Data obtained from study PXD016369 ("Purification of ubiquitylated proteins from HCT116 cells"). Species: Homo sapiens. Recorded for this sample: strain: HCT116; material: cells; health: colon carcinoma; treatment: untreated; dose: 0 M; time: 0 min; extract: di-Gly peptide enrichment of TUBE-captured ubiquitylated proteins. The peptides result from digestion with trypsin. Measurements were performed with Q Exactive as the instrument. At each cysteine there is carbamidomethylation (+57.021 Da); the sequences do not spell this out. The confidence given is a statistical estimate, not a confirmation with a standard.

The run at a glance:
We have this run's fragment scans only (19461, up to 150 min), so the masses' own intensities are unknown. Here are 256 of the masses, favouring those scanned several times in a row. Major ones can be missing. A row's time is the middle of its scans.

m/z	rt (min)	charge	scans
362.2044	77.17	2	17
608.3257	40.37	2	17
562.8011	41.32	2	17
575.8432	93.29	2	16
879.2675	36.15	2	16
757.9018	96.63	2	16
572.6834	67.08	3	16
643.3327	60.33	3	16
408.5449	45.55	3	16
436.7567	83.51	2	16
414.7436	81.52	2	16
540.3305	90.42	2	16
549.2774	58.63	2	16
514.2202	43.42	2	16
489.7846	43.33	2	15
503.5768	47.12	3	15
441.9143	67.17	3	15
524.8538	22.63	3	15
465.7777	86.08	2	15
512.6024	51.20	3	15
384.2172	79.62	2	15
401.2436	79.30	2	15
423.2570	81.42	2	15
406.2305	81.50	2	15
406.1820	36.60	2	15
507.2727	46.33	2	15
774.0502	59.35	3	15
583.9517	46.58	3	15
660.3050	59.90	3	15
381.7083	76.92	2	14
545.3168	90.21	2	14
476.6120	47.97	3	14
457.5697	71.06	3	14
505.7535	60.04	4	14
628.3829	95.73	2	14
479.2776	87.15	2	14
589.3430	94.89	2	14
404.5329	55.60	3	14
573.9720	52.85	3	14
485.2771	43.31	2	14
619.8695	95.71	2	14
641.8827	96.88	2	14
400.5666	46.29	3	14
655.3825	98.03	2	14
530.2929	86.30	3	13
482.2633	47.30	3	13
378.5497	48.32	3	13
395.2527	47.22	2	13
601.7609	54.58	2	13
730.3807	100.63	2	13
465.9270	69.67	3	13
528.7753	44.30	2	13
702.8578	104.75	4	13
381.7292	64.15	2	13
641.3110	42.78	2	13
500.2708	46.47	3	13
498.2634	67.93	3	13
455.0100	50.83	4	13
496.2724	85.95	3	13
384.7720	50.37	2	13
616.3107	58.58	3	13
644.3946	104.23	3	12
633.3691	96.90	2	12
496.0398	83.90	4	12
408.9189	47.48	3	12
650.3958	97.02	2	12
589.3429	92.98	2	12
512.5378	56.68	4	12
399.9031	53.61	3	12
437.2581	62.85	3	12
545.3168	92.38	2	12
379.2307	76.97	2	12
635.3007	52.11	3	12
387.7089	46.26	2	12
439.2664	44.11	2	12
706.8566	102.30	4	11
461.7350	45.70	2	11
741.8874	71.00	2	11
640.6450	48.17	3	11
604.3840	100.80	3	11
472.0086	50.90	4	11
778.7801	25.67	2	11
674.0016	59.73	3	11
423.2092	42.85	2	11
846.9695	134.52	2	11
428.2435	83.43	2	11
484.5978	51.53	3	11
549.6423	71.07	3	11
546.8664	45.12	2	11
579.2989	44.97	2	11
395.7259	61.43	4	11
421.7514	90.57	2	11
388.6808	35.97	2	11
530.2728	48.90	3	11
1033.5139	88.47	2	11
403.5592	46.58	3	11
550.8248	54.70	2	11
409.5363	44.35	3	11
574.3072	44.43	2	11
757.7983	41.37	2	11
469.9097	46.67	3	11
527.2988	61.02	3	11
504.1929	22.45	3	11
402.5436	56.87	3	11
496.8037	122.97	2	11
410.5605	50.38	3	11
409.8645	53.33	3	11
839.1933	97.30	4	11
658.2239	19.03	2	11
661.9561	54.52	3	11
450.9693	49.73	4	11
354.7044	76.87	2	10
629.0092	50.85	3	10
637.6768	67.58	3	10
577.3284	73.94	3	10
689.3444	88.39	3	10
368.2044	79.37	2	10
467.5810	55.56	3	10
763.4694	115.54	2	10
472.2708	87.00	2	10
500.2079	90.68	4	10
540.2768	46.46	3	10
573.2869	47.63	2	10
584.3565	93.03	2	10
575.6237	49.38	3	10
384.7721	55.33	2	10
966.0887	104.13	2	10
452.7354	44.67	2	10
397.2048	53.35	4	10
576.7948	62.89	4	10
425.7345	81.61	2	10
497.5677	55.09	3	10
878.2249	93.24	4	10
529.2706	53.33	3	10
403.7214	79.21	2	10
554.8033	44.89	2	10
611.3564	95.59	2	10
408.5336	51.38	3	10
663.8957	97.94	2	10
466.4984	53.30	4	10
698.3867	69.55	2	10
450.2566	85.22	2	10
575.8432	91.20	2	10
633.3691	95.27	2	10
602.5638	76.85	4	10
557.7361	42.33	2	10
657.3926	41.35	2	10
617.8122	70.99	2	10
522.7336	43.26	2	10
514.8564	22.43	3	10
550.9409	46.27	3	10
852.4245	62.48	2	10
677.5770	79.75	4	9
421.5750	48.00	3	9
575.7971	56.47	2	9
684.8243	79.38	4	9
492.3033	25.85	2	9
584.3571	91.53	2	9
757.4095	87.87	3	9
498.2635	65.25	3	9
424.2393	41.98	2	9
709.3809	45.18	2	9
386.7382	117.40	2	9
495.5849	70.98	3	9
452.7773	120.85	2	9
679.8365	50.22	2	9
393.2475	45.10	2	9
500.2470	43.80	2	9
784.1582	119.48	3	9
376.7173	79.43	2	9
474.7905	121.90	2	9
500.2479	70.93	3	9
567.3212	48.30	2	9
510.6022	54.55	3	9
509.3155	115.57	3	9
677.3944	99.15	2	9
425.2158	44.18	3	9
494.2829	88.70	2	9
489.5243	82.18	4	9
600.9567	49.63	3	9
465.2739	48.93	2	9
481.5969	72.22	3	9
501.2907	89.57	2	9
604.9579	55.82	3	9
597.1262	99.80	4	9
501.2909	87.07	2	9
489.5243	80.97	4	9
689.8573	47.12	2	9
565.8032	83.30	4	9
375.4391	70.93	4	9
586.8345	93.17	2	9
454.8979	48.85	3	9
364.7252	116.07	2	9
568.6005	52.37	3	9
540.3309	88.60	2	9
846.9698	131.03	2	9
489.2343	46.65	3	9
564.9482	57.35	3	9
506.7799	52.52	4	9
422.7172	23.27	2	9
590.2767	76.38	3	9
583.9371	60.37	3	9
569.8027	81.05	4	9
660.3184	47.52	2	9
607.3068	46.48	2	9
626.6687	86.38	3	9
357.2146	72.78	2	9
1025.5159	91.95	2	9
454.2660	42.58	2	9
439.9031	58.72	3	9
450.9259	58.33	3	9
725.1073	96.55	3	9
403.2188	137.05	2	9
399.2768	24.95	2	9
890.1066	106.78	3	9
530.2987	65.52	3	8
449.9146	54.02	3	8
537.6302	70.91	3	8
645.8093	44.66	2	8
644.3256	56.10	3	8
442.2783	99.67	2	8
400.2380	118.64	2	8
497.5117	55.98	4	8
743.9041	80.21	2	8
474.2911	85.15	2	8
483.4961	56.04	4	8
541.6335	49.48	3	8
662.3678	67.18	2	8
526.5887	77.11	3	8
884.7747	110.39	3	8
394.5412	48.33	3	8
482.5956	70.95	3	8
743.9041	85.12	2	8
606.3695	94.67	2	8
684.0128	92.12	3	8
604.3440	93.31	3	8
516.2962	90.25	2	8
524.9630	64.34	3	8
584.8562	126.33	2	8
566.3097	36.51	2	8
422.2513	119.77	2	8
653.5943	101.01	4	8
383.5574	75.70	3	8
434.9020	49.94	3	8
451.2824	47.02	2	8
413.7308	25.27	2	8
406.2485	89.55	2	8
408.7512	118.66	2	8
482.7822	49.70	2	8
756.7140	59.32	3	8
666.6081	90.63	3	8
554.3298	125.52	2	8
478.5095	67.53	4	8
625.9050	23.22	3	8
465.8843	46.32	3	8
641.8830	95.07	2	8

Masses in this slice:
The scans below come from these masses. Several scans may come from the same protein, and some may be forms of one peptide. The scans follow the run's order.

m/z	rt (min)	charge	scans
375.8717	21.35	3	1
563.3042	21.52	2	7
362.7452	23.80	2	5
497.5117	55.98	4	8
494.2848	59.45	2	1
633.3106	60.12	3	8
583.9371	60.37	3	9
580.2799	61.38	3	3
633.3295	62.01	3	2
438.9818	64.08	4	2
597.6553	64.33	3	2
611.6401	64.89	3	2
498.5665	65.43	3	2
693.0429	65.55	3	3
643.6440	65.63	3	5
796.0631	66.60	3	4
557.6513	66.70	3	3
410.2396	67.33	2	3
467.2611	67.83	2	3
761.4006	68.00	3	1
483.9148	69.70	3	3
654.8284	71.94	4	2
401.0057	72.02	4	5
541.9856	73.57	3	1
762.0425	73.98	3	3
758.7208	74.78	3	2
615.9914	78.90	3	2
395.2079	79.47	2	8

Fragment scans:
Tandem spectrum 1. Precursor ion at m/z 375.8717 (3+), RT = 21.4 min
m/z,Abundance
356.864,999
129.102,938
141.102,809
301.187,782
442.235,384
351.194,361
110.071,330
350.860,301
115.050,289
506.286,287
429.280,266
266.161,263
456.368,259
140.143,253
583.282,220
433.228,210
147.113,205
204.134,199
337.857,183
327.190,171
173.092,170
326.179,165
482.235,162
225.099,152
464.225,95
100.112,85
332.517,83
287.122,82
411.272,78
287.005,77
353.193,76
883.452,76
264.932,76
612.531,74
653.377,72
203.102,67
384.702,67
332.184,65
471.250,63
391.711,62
Explained peaks:
  129.10 y1-H2O
  301.19 y3
  442.24 y8²⁺
  110.07 immonium H
  429.28 y4
  433.23 y8-H2O²⁺
  147.11 y1
  204.13 y2
  327.19 y6²⁺
  326.18 b2-H2O
  482.24 int. ESHK
  411.27 y4-H2O
  353.19 int. SHK
  653.38 y6
  391.71 y7²⁺
Candidates, best first:
1. K(+114.04)TESHKPGK (confidence 0.99)
From: Histone H2A type 2-B (H2AC21, Q8IUE6)

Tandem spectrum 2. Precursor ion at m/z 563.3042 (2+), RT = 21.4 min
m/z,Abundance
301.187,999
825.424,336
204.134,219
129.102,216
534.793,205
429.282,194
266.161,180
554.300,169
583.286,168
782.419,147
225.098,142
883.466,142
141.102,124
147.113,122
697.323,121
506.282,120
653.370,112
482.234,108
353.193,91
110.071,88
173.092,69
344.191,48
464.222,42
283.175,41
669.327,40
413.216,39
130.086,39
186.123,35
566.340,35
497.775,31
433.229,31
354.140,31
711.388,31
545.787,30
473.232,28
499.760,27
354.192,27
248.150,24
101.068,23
The same neutral mass as scan 1, at another charge and at about the same time. Shared peaks include scan 1's y1, y2, y3, y4 and y6.
Explained peaks:
  301.19 y3
  825.42 b6
  204.13 y2
  129.10 y1-H2O
  429.28 y4
  266.16 int. HK
  554.30 precursor-H2O²⁺
  782.42 y7
  225.10 int. SH
  883.47 y8
  147.11 y1
  697.32 b5
  653.37 y6
  482.23 int. ESHK
  353.19 int. SHK
  110.07 immonium H
  344.19 b2
  283.18 y3-H2O
  669.33 a5
  413.22 b6²⁺
  130.09 y1-NH3
  186.12 y2-H2O
  566.34 y5
  433.23 y8-H2O²⁺
  354.14 int. ESH
  473.23 b3
Candidates, best first:
1. K(+114.04)TESHKPGK (confidence 0.99)
From: Histone H2A type 2-B (H2AC21, Q8IUE6)

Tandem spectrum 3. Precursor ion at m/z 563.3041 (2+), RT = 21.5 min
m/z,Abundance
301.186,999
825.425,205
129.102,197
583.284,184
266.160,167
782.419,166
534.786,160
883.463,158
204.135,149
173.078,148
The same precursor as scan 2 and at about the same time. The peaks in common include that scan's b6, y2, y3, y7 and y8.
Explained peaks:
  301.19 y3
  825.43 b6
  129.10 y1-H2O
  266.16 int. HK
  782.42 y7
  883.46 y8
  204.14 y2
Candidates, best first:
1. K(+114.04)TESHKPGK (confidence 0.90)
2. KTESHK(+114.04)PGK (confidence 0.05)
The peaks do not settle the modification site.
From: Histone H2A type 2-B (H2AC21, Q8IUE6)

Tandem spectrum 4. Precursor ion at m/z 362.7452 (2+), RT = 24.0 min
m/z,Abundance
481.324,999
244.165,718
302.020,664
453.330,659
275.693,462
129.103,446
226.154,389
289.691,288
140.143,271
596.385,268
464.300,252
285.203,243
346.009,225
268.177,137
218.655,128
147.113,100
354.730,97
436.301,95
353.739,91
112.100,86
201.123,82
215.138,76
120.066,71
Explained peaks: none made
Candidates, best first: no peptide assigned

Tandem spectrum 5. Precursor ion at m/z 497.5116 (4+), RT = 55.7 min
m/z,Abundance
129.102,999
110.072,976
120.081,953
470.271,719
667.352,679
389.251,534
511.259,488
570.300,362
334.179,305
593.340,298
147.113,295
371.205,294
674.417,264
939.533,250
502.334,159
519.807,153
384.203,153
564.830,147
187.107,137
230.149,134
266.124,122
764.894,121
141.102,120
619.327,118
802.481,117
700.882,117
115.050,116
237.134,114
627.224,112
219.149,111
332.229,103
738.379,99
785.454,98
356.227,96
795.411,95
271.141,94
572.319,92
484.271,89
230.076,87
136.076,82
Explained peaks:
  129.10 y1-H2O
  110.07 immonium H
  120.08 immonium F
  470.27 y7²⁺
  389.25 y2
  593.34 y9²⁺
  147.11 y1
  674.42 y5
  939.53 y7
  502.33 y3
  519.81 y8²⁺
  384.20 int. FVH
  230.15 int. TK
  266.12 int. HQ
  802.48 y6
  237.13 int. VH
  785.45 y6-NH3
  356.23 int. IK(+114.04)
  230.08 b2
Candidates, best first:
1. NDTKEDVFVHQTAIK(+114.04)K (confidence 0.99)
From: Y-box-binding protein 1 (YBX1, P67809) (or a close relative)

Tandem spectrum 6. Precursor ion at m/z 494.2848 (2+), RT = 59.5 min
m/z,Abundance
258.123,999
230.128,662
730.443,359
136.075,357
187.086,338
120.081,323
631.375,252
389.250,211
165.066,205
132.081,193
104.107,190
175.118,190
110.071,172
Explained peaks:
  258.12 b2
  230.13 a2
  730.44 y5
  631.38 y4
  389.25 y2
Candidates, best first:
1. AWVLEK(+114.04)K (confidence 0.80)
2. AWVLEKK(+114.04) (confidence 0.15)
The peaks do not settle the modification site.
From: 18S rRNA (guanine-N(7))-methyltransferase (BUD23, O43709)

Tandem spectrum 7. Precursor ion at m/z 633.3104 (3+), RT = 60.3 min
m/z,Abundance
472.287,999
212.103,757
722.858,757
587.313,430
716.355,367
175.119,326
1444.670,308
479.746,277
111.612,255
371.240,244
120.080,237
Explained peaks:
  472.29 y4
  212.10 b3
  722.86 y12²⁺
  587.31 y5
  716.36 y6
  175.12 y1
  479.75 y7²⁺
  371.24 y3
  120.08 immonium F
Candidates, best first:
1. GGPNQPGQGFK(+114.04)EDTPVR (confidence 0.99)
From: Transcription elongation factor A protein-like 8 (TCEAL8, Q8IYN2)

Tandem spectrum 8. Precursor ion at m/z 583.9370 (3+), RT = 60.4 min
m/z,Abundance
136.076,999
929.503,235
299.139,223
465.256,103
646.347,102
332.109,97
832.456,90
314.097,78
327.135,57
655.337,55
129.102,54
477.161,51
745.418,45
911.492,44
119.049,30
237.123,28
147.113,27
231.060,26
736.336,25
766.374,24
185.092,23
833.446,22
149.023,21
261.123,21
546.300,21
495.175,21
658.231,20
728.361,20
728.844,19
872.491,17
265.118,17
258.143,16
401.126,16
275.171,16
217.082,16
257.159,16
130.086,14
Explained peaks:
  136.08 immonium Y
  929.50 y7
  299.14 a2
  465.26 y7²⁺
  646.35 y4
  332.11 int. DDT
  832.46 y6
  314.10 int. DDT-H2O
  327.14 b2
  655.34 int. PSVK(+114.04)E
  129.10 y1-H2O
  745.42 y5
  911.49 y7-H2O
  237.12 int. TY-CO
  147.11 y1
  231.06 int. DD
  185.09 int. PS
  261.12 int. YP
  495.18 int. YDDT
  658.23 b5
  265.12 int. TY
  258.14 y2-NH3
  275.17 y2
  217.08 int. DT
  257.16 y2-H2O
  130.09 y1-NH3
Candidates, best first:
1. YYDDTYPSVK(+114.04)EQK (confidence 0.99)
From: Coatomer subunit zeta-1 (COPZ1, P61923)

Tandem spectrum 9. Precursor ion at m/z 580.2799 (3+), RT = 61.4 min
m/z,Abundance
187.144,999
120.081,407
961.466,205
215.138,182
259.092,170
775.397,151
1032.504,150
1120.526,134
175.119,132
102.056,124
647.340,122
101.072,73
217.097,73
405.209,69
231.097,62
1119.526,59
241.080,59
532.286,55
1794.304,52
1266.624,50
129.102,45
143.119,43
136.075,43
Explained peaks:
  187.14 a2
  120.08 immonium F
  961.47 y7
  215.14 b2
  259.09 int. EE
  775.40 y5
  1032.50 y8
  175.12 y1
  102.06 immonium E
  647.34 y4
  101.07 immonium Q
  405.21 y3
  231.10 int. TE
  1119.53 y9
  241.08 int. EE-H2O
Candidates, best first:
1. TLEEFSAGEQK(+114.04)TER (confidence 0.99)
From: Growth arrest and DNA damage-inducible protein GADD45 alpha (GADD45A, P24522)

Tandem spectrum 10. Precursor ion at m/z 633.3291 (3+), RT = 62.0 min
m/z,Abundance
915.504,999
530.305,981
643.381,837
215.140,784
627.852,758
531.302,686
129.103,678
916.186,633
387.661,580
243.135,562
Explained peaks:
  915.50 y8
  530.31 y4
  215.14 a2
  627.85 y10²⁺
  243.14 b2
Candidates, best first:
1. LEADQSPK(+114.04)NSAILQNR (confidence 0.90)
From: Centromere protein F (CENPF, P49454)

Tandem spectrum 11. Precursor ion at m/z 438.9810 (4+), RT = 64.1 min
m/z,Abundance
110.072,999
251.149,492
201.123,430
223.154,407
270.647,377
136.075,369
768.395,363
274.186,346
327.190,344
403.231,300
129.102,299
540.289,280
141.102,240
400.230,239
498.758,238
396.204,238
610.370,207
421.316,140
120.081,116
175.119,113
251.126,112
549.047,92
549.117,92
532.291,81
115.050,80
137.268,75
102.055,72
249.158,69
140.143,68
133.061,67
Explained peaks:
  110.07 immonium H
  251.15 b2
  223.15 a2
  270.65 y4²⁺
  136.08 immonium Y
  768.40 y6
  274.19 y2
  327.19 y5²⁺
  403.23 y3
  540.29 y4
  498.76 y8²⁺
  396.20 b3-H2O
  175.12 y1
  102.06 immonium E
Candidates, best first:
1. HLYTK(+114.04)DIDIHEVR (confidence 0.99)
From: Heterogeneous nuclear ribonucleoprotein U (HNRNPU, Q00839)

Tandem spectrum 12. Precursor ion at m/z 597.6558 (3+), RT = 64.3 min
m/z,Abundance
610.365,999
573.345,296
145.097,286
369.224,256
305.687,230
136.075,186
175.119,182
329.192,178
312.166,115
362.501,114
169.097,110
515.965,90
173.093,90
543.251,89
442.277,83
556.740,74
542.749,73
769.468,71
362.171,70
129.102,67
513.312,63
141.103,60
Explained peaks:
  610.37 y6
  145.10 a2
  305.69 y6²⁺
  175.12 y1
  329.19 y3
  312.17 y3-NH3
  169.10 int. PA
  173.09 b2
  442.28 y4
  513.31 y5
  141.10 int. PA-CO
Candidates, best first:
1. TAGPQQK(+114.04)NLEPALPGR (confidence 0.90)
From: Mortality factor 4-like protein 2 (MORF4L2, Q15014)

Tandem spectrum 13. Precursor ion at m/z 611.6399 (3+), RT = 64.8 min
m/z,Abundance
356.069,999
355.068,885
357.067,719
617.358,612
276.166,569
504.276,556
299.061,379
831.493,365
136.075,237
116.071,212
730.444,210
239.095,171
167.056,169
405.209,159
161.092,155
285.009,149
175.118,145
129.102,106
Explained peaks:
  617.36 y5
  276.17 y2
  504.28 y4
  831.49 y7
  136.08 immonium Y
  730.44 y6
  405.21 y3
  161.09 a2
  175.12 y1
Candidates, best first:
1. STYSK(+114.04)M(+15.99)SSTLLVETR (confidence 0.99)
From: Isoform 2 of Nardilysin (NRDC, O43847-2)

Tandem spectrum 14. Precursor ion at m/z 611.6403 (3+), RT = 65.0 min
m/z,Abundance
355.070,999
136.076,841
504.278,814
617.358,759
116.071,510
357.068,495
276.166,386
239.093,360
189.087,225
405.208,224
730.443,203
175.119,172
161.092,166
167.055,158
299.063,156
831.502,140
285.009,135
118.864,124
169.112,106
The same precursor as scan 13 and at about the same time. Recurring here: that scan's y1, y2, y3, y4, y5, y6 and y7.
Explained peaks:
  136.08 immonium Y
  504.28 y4
  617.36 y5
  276.17 y2
  189.09 b2
  405.21 y3
  730.44 y6
  175.12 y1
  161.09 a2
  831.50 y7
Candidates, best first:
1. STYSK(+114.04)M(+15.99)SSTLLVETR (confidence 0.99)
From: Isoform 2 of Nardilysin (NRDC, O43847-2)

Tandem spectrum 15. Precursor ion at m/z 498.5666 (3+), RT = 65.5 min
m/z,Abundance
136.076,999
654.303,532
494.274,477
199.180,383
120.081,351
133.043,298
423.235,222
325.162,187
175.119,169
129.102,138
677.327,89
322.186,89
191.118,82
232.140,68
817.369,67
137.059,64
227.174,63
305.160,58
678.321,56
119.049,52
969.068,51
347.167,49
Explained peaks:
  136.08 immonium Y
  654.30 y5
  494.27 y4
  120.08 immonium F
  133.04 immonium C(cam)
  423.24 y3
  175.12 y1
  677.33 b5
  322.19 y2
  817.37 y6
  305.16 y2-NH3
Candidates, best first:
1. FK(+114.04)DTAYCATFR (confidence 0.99)
From: U3 small nucleolar RNA-associated protein 15 homolog (UTP15, Q8TED0)

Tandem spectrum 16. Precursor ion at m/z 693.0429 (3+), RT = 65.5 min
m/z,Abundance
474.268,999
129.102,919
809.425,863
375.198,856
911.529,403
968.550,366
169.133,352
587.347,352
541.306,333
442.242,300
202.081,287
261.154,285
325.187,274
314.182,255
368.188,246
Explained peaks:
  474.27 y4
  129.10 y1-H2O
  809.43 b8
  375.20 y3
  911.53 y8
  968.55 y9
  587.35 y5
  541.31 b4
  442.24 b3
  202.08 int. NS
  261.15 y2
  325.19 int. PVQ
  368.19 b7-NH3²⁺
Candidates, best first:
1. K(+114.04)QAVGPGGVNSGPVQIVNNK (confidence 0.90)
From: Prostate tumor-overexpressed gene 1 protein (PTOV1, Q86YD1)

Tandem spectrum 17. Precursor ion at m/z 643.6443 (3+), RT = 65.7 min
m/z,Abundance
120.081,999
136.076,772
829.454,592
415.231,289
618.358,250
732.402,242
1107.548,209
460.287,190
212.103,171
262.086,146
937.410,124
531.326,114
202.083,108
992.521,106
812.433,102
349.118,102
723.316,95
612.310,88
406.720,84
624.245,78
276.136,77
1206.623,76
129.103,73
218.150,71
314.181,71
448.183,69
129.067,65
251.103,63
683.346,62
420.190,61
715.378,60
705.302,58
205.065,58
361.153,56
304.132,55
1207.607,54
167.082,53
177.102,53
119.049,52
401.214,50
Explained peaks:
  120.08 immonium F
  136.08 immonium Y
  829.45 y7
  415.23 y7²⁺
  618.36 y5
  732.40 y6
  1107.55 y9
  460.29 y3
  212.10 int. PN
  262.09 int. GGM(+15.99)
  937.41 b10
  531.33 y4
  202.08 int. NS
  992.52 y8
  812.43 y7-NH3
  349.12 int. SGGM(+15.99)
  723.32 b8
  612.31 int. PNSAK(+114.04)
  406.72 y7-NH3²⁺
  624.25 b7
  276.14 b3
  1206.62 y10
  129.10 y1-H2O
  218.15 y2
  314.18 int. AK(+114.04)
  129.07 b2
  683.35 int. PNSAK(+114.04)A
  420.19 b5
  715.38 y6-NH3
  705.30 b8-H2O
  205.07 int. GM(+15.99)
  361.15 int. GGM(+15.99)V
  304.13 int. GM(+15.99)V
  401.21 int. SAK(+114.04)
Candidates, best first:
1. AGFSGGM(+15.99)VVDYPNSAK(+114.04)AK (confidence 0.99)
From: 18S rRNA (guanine-N(7))-methyltransferase (BUD23, O43709)

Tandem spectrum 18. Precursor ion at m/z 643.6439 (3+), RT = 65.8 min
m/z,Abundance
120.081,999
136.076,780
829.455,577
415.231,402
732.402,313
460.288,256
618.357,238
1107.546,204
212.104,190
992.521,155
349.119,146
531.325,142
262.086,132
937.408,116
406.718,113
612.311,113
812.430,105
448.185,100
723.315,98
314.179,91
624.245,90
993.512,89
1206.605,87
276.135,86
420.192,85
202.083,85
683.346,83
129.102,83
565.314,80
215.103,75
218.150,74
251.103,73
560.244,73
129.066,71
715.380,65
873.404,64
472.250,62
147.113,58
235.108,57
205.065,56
The same precursor as scan 17 and at about the same time. Recurring here: scan 17's y4, y5, y6, y7, y7²⁺, y8, y9 and y10.
Explained peaks:
  120.08 immonium F
  136.08 immonium Y
  829.46 y7
  415.23 y7²⁺
  732.40 y6
  460.29 y3
  618.36 y5
  1107.55 y9
  212.10 int. PN
  992.52 y8
  349.12 int. SGGM(+15.99)
  531.33 y4
  262.09 int. GGM(+15.99)
  937.41 b10
  406.72 y7-NH3²⁺
  612.31 int. PNSAK(+114.04)
  812.43 y7-NH3
  723.32 b8
  624.25 b7
  1206.61 y10
  276.14 b3
  420.19 b5
  202.08 int. NS
  683.35 int. PNSAK(+114.04)A
  129.10 y1-H2O
  215.10 int. VD
  218.15 y2
  560.24 b7-CH4SO
  129.07 b2
  715.38 y6-NH3
  472.25 int. SAK(+114.04)A
  147.11 y1
  235.11 int. FS
  205.07 int. GM(+15.99)
Candidates, best first:
1. AGFSGGM(+15.99)VVDYPNSAK(+114.04)AK (confidence 0.99)
From: 18S rRNA (guanine-N(7))-methyltransferase (BUD23, O43709)

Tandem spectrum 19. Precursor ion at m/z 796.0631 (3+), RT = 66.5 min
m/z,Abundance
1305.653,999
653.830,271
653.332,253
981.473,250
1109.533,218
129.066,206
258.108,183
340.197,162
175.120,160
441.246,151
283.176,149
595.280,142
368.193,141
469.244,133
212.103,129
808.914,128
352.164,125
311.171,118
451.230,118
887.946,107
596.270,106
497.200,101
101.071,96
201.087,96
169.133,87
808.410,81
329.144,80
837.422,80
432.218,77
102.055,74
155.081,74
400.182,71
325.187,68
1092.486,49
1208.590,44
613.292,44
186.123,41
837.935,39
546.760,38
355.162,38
Explained peaks:
  1305.65 y11
  653.83 y11²⁺ isotope
  653.33 y11²⁺
  981.47 y8
  1109.53 y9
  129.07 b2
  258.11 b3
  175.12 y1
  595.28 y5
  212.10 int. GPG
  808.91 y15²⁺ isotope
  311.17 int. PGGV
  887.95 b19-NH3²⁺
  596.27 b7-NH3
  497.20 b6-NH3
  101.07 a2
  201.09 int. AE
  808.41 y15²⁺
  329.14 b4
  837.42 y6
  432.22 y4
  102.06 immonium E
  155.08 int. GP
  400.18 b5
  325.19 int. PVQ
  1208.59 y10
  613.29 b7
  546.76 y9-NH3²⁺
Candidates, best first:
1. GAEAANVTGPGGVPVQGSK(+114.04)YAADR (confidence 0.99)
From: Y-box-binding protein 1 (YBX1, P67809)

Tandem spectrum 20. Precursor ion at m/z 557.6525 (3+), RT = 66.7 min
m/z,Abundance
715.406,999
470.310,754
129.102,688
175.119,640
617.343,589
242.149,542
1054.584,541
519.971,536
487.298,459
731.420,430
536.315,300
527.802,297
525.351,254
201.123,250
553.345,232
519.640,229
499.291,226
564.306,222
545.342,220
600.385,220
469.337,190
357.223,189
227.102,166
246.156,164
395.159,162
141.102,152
Explained peaks:
  715.41 y6
  470.31 b4
  175.12 y1
  617.34 b5
  242.15 int. IQ
  1054.58 y8
  487.30 y4
  536.32 precursor-CH4SO³⁺
  527.80 y8²⁺
  201.12 int. VT
  553.35 b5-CH4SO
  600.39 y5
  357.22 b3
  246.16 y2
Candidates, best first:
1. RVTIM(+15.99)PK(+114.04)DIQLAR (confidence 0.99)
From: Histone H3.3 (H3-3A, P84243) (or a close relative)

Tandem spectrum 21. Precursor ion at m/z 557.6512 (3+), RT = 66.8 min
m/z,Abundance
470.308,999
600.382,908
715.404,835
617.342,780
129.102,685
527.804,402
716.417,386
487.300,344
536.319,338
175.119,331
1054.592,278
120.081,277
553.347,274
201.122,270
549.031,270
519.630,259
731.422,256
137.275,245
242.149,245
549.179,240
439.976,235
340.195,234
Same precursor as scan 20 and at about the same time. Recurring here: that scan's b4, b5, y1, y4, y5, y6, y8 and y8²⁺.
Explained peaks:
  470.31 b4
  600.38 y5
  715.40 y6
  617.34 b5
  527.80 y8²⁺
  487.30 y4
  536.32 precursor-CH4SO³⁺
  175.12 y1
  1054.59 y8
  120.08 b2-NH3²⁺
  553.35 b5-CH4SO
  201.12 int. VT
  242.15 int. IQ
  340.20 b3-NH3
Candidates, best first:
1. RVTIM(+15.99)PK(+114.04)DIQLAR (confidence 0.99)
From: Histone H3.3 (H3-3A, P84243) (or a close relative)

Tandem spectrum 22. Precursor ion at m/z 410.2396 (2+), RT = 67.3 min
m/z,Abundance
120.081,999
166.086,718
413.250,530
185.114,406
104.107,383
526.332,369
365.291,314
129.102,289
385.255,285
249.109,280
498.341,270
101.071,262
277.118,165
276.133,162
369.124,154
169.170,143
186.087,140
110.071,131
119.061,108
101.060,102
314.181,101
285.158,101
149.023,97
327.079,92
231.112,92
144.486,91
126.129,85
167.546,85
Explained peaks:
  120.08 immonium F
  166.09 y1
  413.25 b4
  526.33 b5
  385.26 a4
  498.34 a5
  101.07 immonium Q
  277.12 y2-NH3
  276.13 y2-H2O
  186.09 int. GQ
  314.18 b3
  285.16 int. GQV
Candidates, best first:
1. KGQVIQF (confidence 0.95)
From: Large ribosomal subunit protein eL42 (RPL36A, P83881) (or a close relative)

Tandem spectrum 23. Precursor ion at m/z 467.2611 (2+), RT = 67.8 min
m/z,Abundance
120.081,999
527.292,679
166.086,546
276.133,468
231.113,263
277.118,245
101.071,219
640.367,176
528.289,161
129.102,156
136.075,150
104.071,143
Relative to scan 22, this peptide measures about 114.04 Da heavier. Recurring here: that scan's y1. Moved by the same mass: scan 22's b4 to 527.29, b5 to 640.37.
Explained peaks:
  120.08 immonium F
  527.29 b4
  166.09 y1
  276.13 y2-H2O
  277.12 y2-NH3
  101.07 immonium Q
  640.37 b5
Candidates, best first:
1. K(+114.04)GQVIQF (confidence 0.98)
From: Large ribosomal subunit protein eL42 (RPL36A, P83881) (or a close relative)

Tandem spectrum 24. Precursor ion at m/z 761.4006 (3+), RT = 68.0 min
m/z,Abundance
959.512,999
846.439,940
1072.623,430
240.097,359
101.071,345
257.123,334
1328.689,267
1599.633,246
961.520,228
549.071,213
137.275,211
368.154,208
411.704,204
Explained peaks:
  959.51 y7
  846.44 y6
  1072.62 y8
  240.10 b2-NH3
  101.07 a1
  257.12 b2
  368.15 b3-NH3
Candidates, best first:
1. QQQQIEAQQQLLATK(+114.04)EQR (confidence 0.60)
From: Apoptosis-stimulating of p53 protein 2 (TP53BP2, Q13625), if the peptide is right

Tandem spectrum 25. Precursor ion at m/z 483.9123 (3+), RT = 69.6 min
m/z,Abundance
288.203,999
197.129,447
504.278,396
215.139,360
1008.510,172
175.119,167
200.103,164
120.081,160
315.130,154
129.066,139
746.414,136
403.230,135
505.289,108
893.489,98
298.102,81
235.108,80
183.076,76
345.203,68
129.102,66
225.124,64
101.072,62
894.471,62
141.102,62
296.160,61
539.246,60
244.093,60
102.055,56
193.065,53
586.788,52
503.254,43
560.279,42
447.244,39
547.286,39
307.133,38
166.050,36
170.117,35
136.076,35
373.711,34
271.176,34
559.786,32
Explained peaks:
  288.20 y2
  504.28 y4
  215.14 a2
  1008.51 y7
  175.12 y1
  200.10 int. AQ
  120.08 immonium F
  746.41 y5
  403.23 y3
  893.49 y6
  225.12 b2-H2O
  101.07 immonium Q
  296.16 b3-H2O
  539.25 b5-H2O
  244.09 int. QD
  102.06 a1
  560.28 y8-NH3²⁺
  447.24 y6²⁺
  373.71 y5²⁺
  271.18 y2-NH3
  559.79 y8-H2O²⁺
Candidates, best first:
1. EIAQDFK(+114.03)TDLR (confidence 0.90)
From: Histone H3.3 (H3-3A, P84243) (or a close relative)

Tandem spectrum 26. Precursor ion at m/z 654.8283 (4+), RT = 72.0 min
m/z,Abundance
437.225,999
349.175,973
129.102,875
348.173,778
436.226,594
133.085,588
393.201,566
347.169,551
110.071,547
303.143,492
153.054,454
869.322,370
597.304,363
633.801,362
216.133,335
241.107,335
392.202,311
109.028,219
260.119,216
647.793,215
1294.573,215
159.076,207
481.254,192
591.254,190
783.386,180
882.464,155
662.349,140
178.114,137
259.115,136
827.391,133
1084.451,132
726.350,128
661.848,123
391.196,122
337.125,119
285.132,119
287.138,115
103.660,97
Explained peaks:
  348.17 y3
  436.23 int. NLAH
  110.07 immonium H
  597.30 y16³⁺
  216.13 b2
  392.20 y7²⁺
  647.79 b12²⁺
  1294.57 b12
  591.25 b11²⁺
  783.39 y7
  882.46 y8
  662.35 y11²⁺ isotope
  1084.45 b10
  661.85 y11²⁺
Candidates, best first:
1. SKTEDHEEAGPLPTK(+114.04)VNLAHSEI (confidence 0.90)
From: Transmembrane protein 59 (TMEM59, Q9BXS4)

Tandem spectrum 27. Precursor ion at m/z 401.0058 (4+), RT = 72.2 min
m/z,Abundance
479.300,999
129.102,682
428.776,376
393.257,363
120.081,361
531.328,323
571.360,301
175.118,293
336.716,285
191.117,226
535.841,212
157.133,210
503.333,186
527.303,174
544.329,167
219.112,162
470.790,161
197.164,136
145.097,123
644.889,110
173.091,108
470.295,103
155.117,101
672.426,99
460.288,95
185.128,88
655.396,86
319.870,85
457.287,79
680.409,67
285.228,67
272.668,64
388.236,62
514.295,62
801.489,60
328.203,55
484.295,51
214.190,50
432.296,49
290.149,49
Explained peaks:
  479.30 y9²⁺
  428.78 y8²⁺
  393.26 y7²⁺
  120.08 immonium F
  531.33 b5
  571.36 y11²⁺
  175.12 y1
  336.72 y6²⁺
  191.12 int. AF-CO
  535.84 y10²⁺
  157.13 int. IA-CO
  503.33 a5
  527.30 y5-NH3
  544.33 y5
  219.11 int. AF
  470.79 y9-NH3²⁺
  145.10 int. TA-CO
  644.89 y12²⁺
  173.09 int. TA
  470.30 y9-H2O²⁺
  672.43 y6
  460.29 b4
  185.13 int. IA
  655.40 y6-NH3
  319.87 y9³⁺
  680.41 y13²⁺
  285.23 a3
  272.67 y5²⁺
  388.24 y3
  514.30 b5-NH3
  328.20 y6-NH3²⁺
  214.19 a2
  432.30 a4
  290.15 int. AFA
Candidates, best first:
1. KIAFAITAIKGVGRR (confidence 0.99)
From: Small ribosomal subunit protein uS13 (RPS18, P62269)

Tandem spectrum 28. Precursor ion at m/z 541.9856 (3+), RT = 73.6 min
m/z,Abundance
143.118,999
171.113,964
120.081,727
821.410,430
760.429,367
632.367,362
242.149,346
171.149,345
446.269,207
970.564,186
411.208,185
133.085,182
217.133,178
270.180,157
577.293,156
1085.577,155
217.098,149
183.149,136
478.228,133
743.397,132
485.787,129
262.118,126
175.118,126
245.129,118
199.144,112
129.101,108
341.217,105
Explained peaks:
  143.12 a2
  171.11 b2
  760.43 y6
  632.37 y5
  242.15 b3
  171.15 int. VV-CO
  446.27 y3
  970.56 y8
  270.18 int. VAV
  1085.58 y9
  743.40 y6-NH3
  485.79 y8²⁺
  199.14 int. VV
  129.10 y1-H2O
  341.22 b4
Candidates, best first:
1. AVAVVVDPIQSVK(+114.04)GK (confidence 0.98)
From: 26S proteasome non-ATPase regulatory subunit 14 (PSMD14, O00487)

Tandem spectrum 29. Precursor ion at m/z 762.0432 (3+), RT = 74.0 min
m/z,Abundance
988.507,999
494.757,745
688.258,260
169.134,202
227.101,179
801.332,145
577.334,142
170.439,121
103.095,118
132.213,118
Explained peaks:
  988.51 y8
  494.76 y8²⁺
  688.26 b7
  227.10 int. PE
  801.33 b8
  577.33 y4
Candidates, best first:
1. M(+15.99)GGEAPELALDPVPQDASTK(+114.04)K (confidence 0.55)
2. M(+15.99)GGEAPELALDPVPQDASTKK(+114.04) (confidence 0.05)
The peaks do not settle the modification site.
From: Apoptosis regulator BAX (BAX, Q07812), if the peptide is right

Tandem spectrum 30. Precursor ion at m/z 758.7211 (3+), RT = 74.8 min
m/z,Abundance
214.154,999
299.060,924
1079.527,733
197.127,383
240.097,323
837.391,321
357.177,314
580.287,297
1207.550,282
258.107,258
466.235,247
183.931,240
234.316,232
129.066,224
Explained peaks:
  214.15 a2
  1079.53 y7
  240.10 int. EQ-H2O
  837.39 y6
  357.18 int. VEQ
  580.29 y4
  258.11 int. EQ
  466.24 y3
Candidates, best first:
1. QLVEQVEQIQK(+114.04)EQNYQR (confidence 0.90)
From: Transmembrane emp24 domain-containing protein 9 (TMED9, Q9BVK6)

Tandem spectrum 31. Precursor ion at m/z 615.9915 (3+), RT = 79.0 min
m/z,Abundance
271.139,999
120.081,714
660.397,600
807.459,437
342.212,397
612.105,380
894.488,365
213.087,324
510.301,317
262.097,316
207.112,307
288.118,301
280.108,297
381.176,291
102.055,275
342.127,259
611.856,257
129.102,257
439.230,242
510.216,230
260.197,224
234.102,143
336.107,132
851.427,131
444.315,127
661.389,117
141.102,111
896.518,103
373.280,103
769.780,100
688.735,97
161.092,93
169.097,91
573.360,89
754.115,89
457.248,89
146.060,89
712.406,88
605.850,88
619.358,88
Explained peaks:
  120.08 immonium F
  660.40 y6
  807.46 y7
  342.21 b2
  894.49 y8
  510.30 b4
  288.12 int. SEA
  381.18 int. PAPD
  102.06 immonium E
  342.13 int. PDE
  129.10 y1-H2O
  439.23 y8-NH3²⁺
  510.22 int. PAPDE
  260.20 y2
  851.43 b7
  444.32 y4
  373.28 y3
  573.36 y5
Candidates, best first:
1. VK(+114.04)PAPDETSFSEALLK (confidence 0.99)
From: Interleukin enhancer-binding factor 2 (ILF2, Q12905)

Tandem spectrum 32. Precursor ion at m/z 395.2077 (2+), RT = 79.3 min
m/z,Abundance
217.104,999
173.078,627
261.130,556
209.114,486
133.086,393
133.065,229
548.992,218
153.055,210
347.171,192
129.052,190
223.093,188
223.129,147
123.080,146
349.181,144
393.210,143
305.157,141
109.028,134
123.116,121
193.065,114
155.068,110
Explained peaks: none made
Candidates, best first: unidentified

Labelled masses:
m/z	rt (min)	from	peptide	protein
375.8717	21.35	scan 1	K(+114.04)TESHKPGK	H2AC21
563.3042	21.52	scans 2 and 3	K(+114.04)TESHKPGK	H2AC21
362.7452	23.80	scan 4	unassigned	-
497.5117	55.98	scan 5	NDTKEDVFVHQTAIK(+114.04)K	YBX1 (or a close relative)
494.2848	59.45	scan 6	AWVLEK(+114.04)K (site uncertain)	BUD23
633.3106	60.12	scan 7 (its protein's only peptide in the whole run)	GGPNQPGQGFK(+114.04)EDTPVR	TCEAL8 (rests on one peptide)
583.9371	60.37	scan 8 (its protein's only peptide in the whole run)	YYDDTYPSVK(+114.04)EQK	COPZ1 (rests on one peptide)
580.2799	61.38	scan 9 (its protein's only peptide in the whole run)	TLEEFSAGEQK(+114.04)TER	GADD45A (rests on one peptide)
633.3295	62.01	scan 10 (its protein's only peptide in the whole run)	LEADQSPK(+114.04)NSAILQNR	CENPF (rests on one peptide)
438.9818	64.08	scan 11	HLYTK(+114.04)DIDIHEVR	HNRNPU
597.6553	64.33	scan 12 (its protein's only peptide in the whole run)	TAGPQQK(+114.04)NLEPALPGR	MORF4L2 (rests on one peptide)
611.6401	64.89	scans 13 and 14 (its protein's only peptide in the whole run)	STYSK(+114.04)M(+15.99)SSTLLVETR	NRDC (rests on one peptide)
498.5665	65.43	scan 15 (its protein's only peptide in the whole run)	FK(+114.04)DTAYCATFR	UTP15 (rests on one peptide)
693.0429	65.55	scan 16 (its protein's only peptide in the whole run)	K(+114.04)QAVGPGGVNSGPVQIVNNK	PTOV1 (rests on one peptide)
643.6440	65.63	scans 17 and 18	AGFSGGM(+15.99)VVDYPNSAK(+114.04)AK	BUD23
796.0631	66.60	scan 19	GAEAANVTGPGGVPVQGSK(+114.04)YAADR	YBX1
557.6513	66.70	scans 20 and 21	RVTIM(+15.99)PK(+114.04)DIQLAR	H3-3A (or a close relative)
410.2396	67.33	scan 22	KGQVIQF	RPL36A (or a close relative)
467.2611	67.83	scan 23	K(+114.04)GQVIQF	RPL36A (or a close relative)
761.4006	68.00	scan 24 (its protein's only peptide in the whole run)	QQQQIEAQQQLLATK(+114.04)EQR (uncertain)	TP53BP2, if the peptide is right (rests on one peptide)
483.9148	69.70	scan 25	EIAQDFK(+114.03)TDLR	H3-3A (or a close relative)
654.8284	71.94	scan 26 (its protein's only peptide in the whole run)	SKTEDHEEAGPLPTK(+114.04)VNLAHSEI	TMEM59 (rests on one peptide)
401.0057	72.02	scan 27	KIAFAITAIKGVGRR	RPS18
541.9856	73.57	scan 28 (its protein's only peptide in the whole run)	AVAVVVDPIQSVK(+114.04)GK	PSMD14 (rests on one peptide)
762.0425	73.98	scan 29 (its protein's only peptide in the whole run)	M(+15.99)GGEAPELALDPVPQDASTK(+114.04)K (uncertain)	BAX, if the peptide is right (rests on one peptide)
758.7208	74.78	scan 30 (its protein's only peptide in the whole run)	QLVEQVEQIQK(+114.04)EQNYQR	TMED9 (rests on one peptide)
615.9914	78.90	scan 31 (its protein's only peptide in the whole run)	VK(+114.04)PAPDETSFSEALLK	ILF2 (rests on one peptide)
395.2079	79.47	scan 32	unassigned	-

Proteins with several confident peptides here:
- Scans 5 and 19: 2 peptides of Y-box-binding protein 1 (YBX1, P67809). These scans cover residues 78-93 and 119-142 of its 324 residues. 1 of the peptides could also come from a close relative.
- Scans 6, 17 and 18: 2 peptides of 18S rRNA (guanine-N(7))-methyltransferase (BUD23, O43709). These scans cover residues 181-198 and 250-256 of its 281 residues.
- Scans 20, 21 and 25: 2 peptides of Histone H3.3 (H3-3A, P84243). These scans cover residues 74-84 and 117-129 of its 136 residues. Each could also come from a close relative.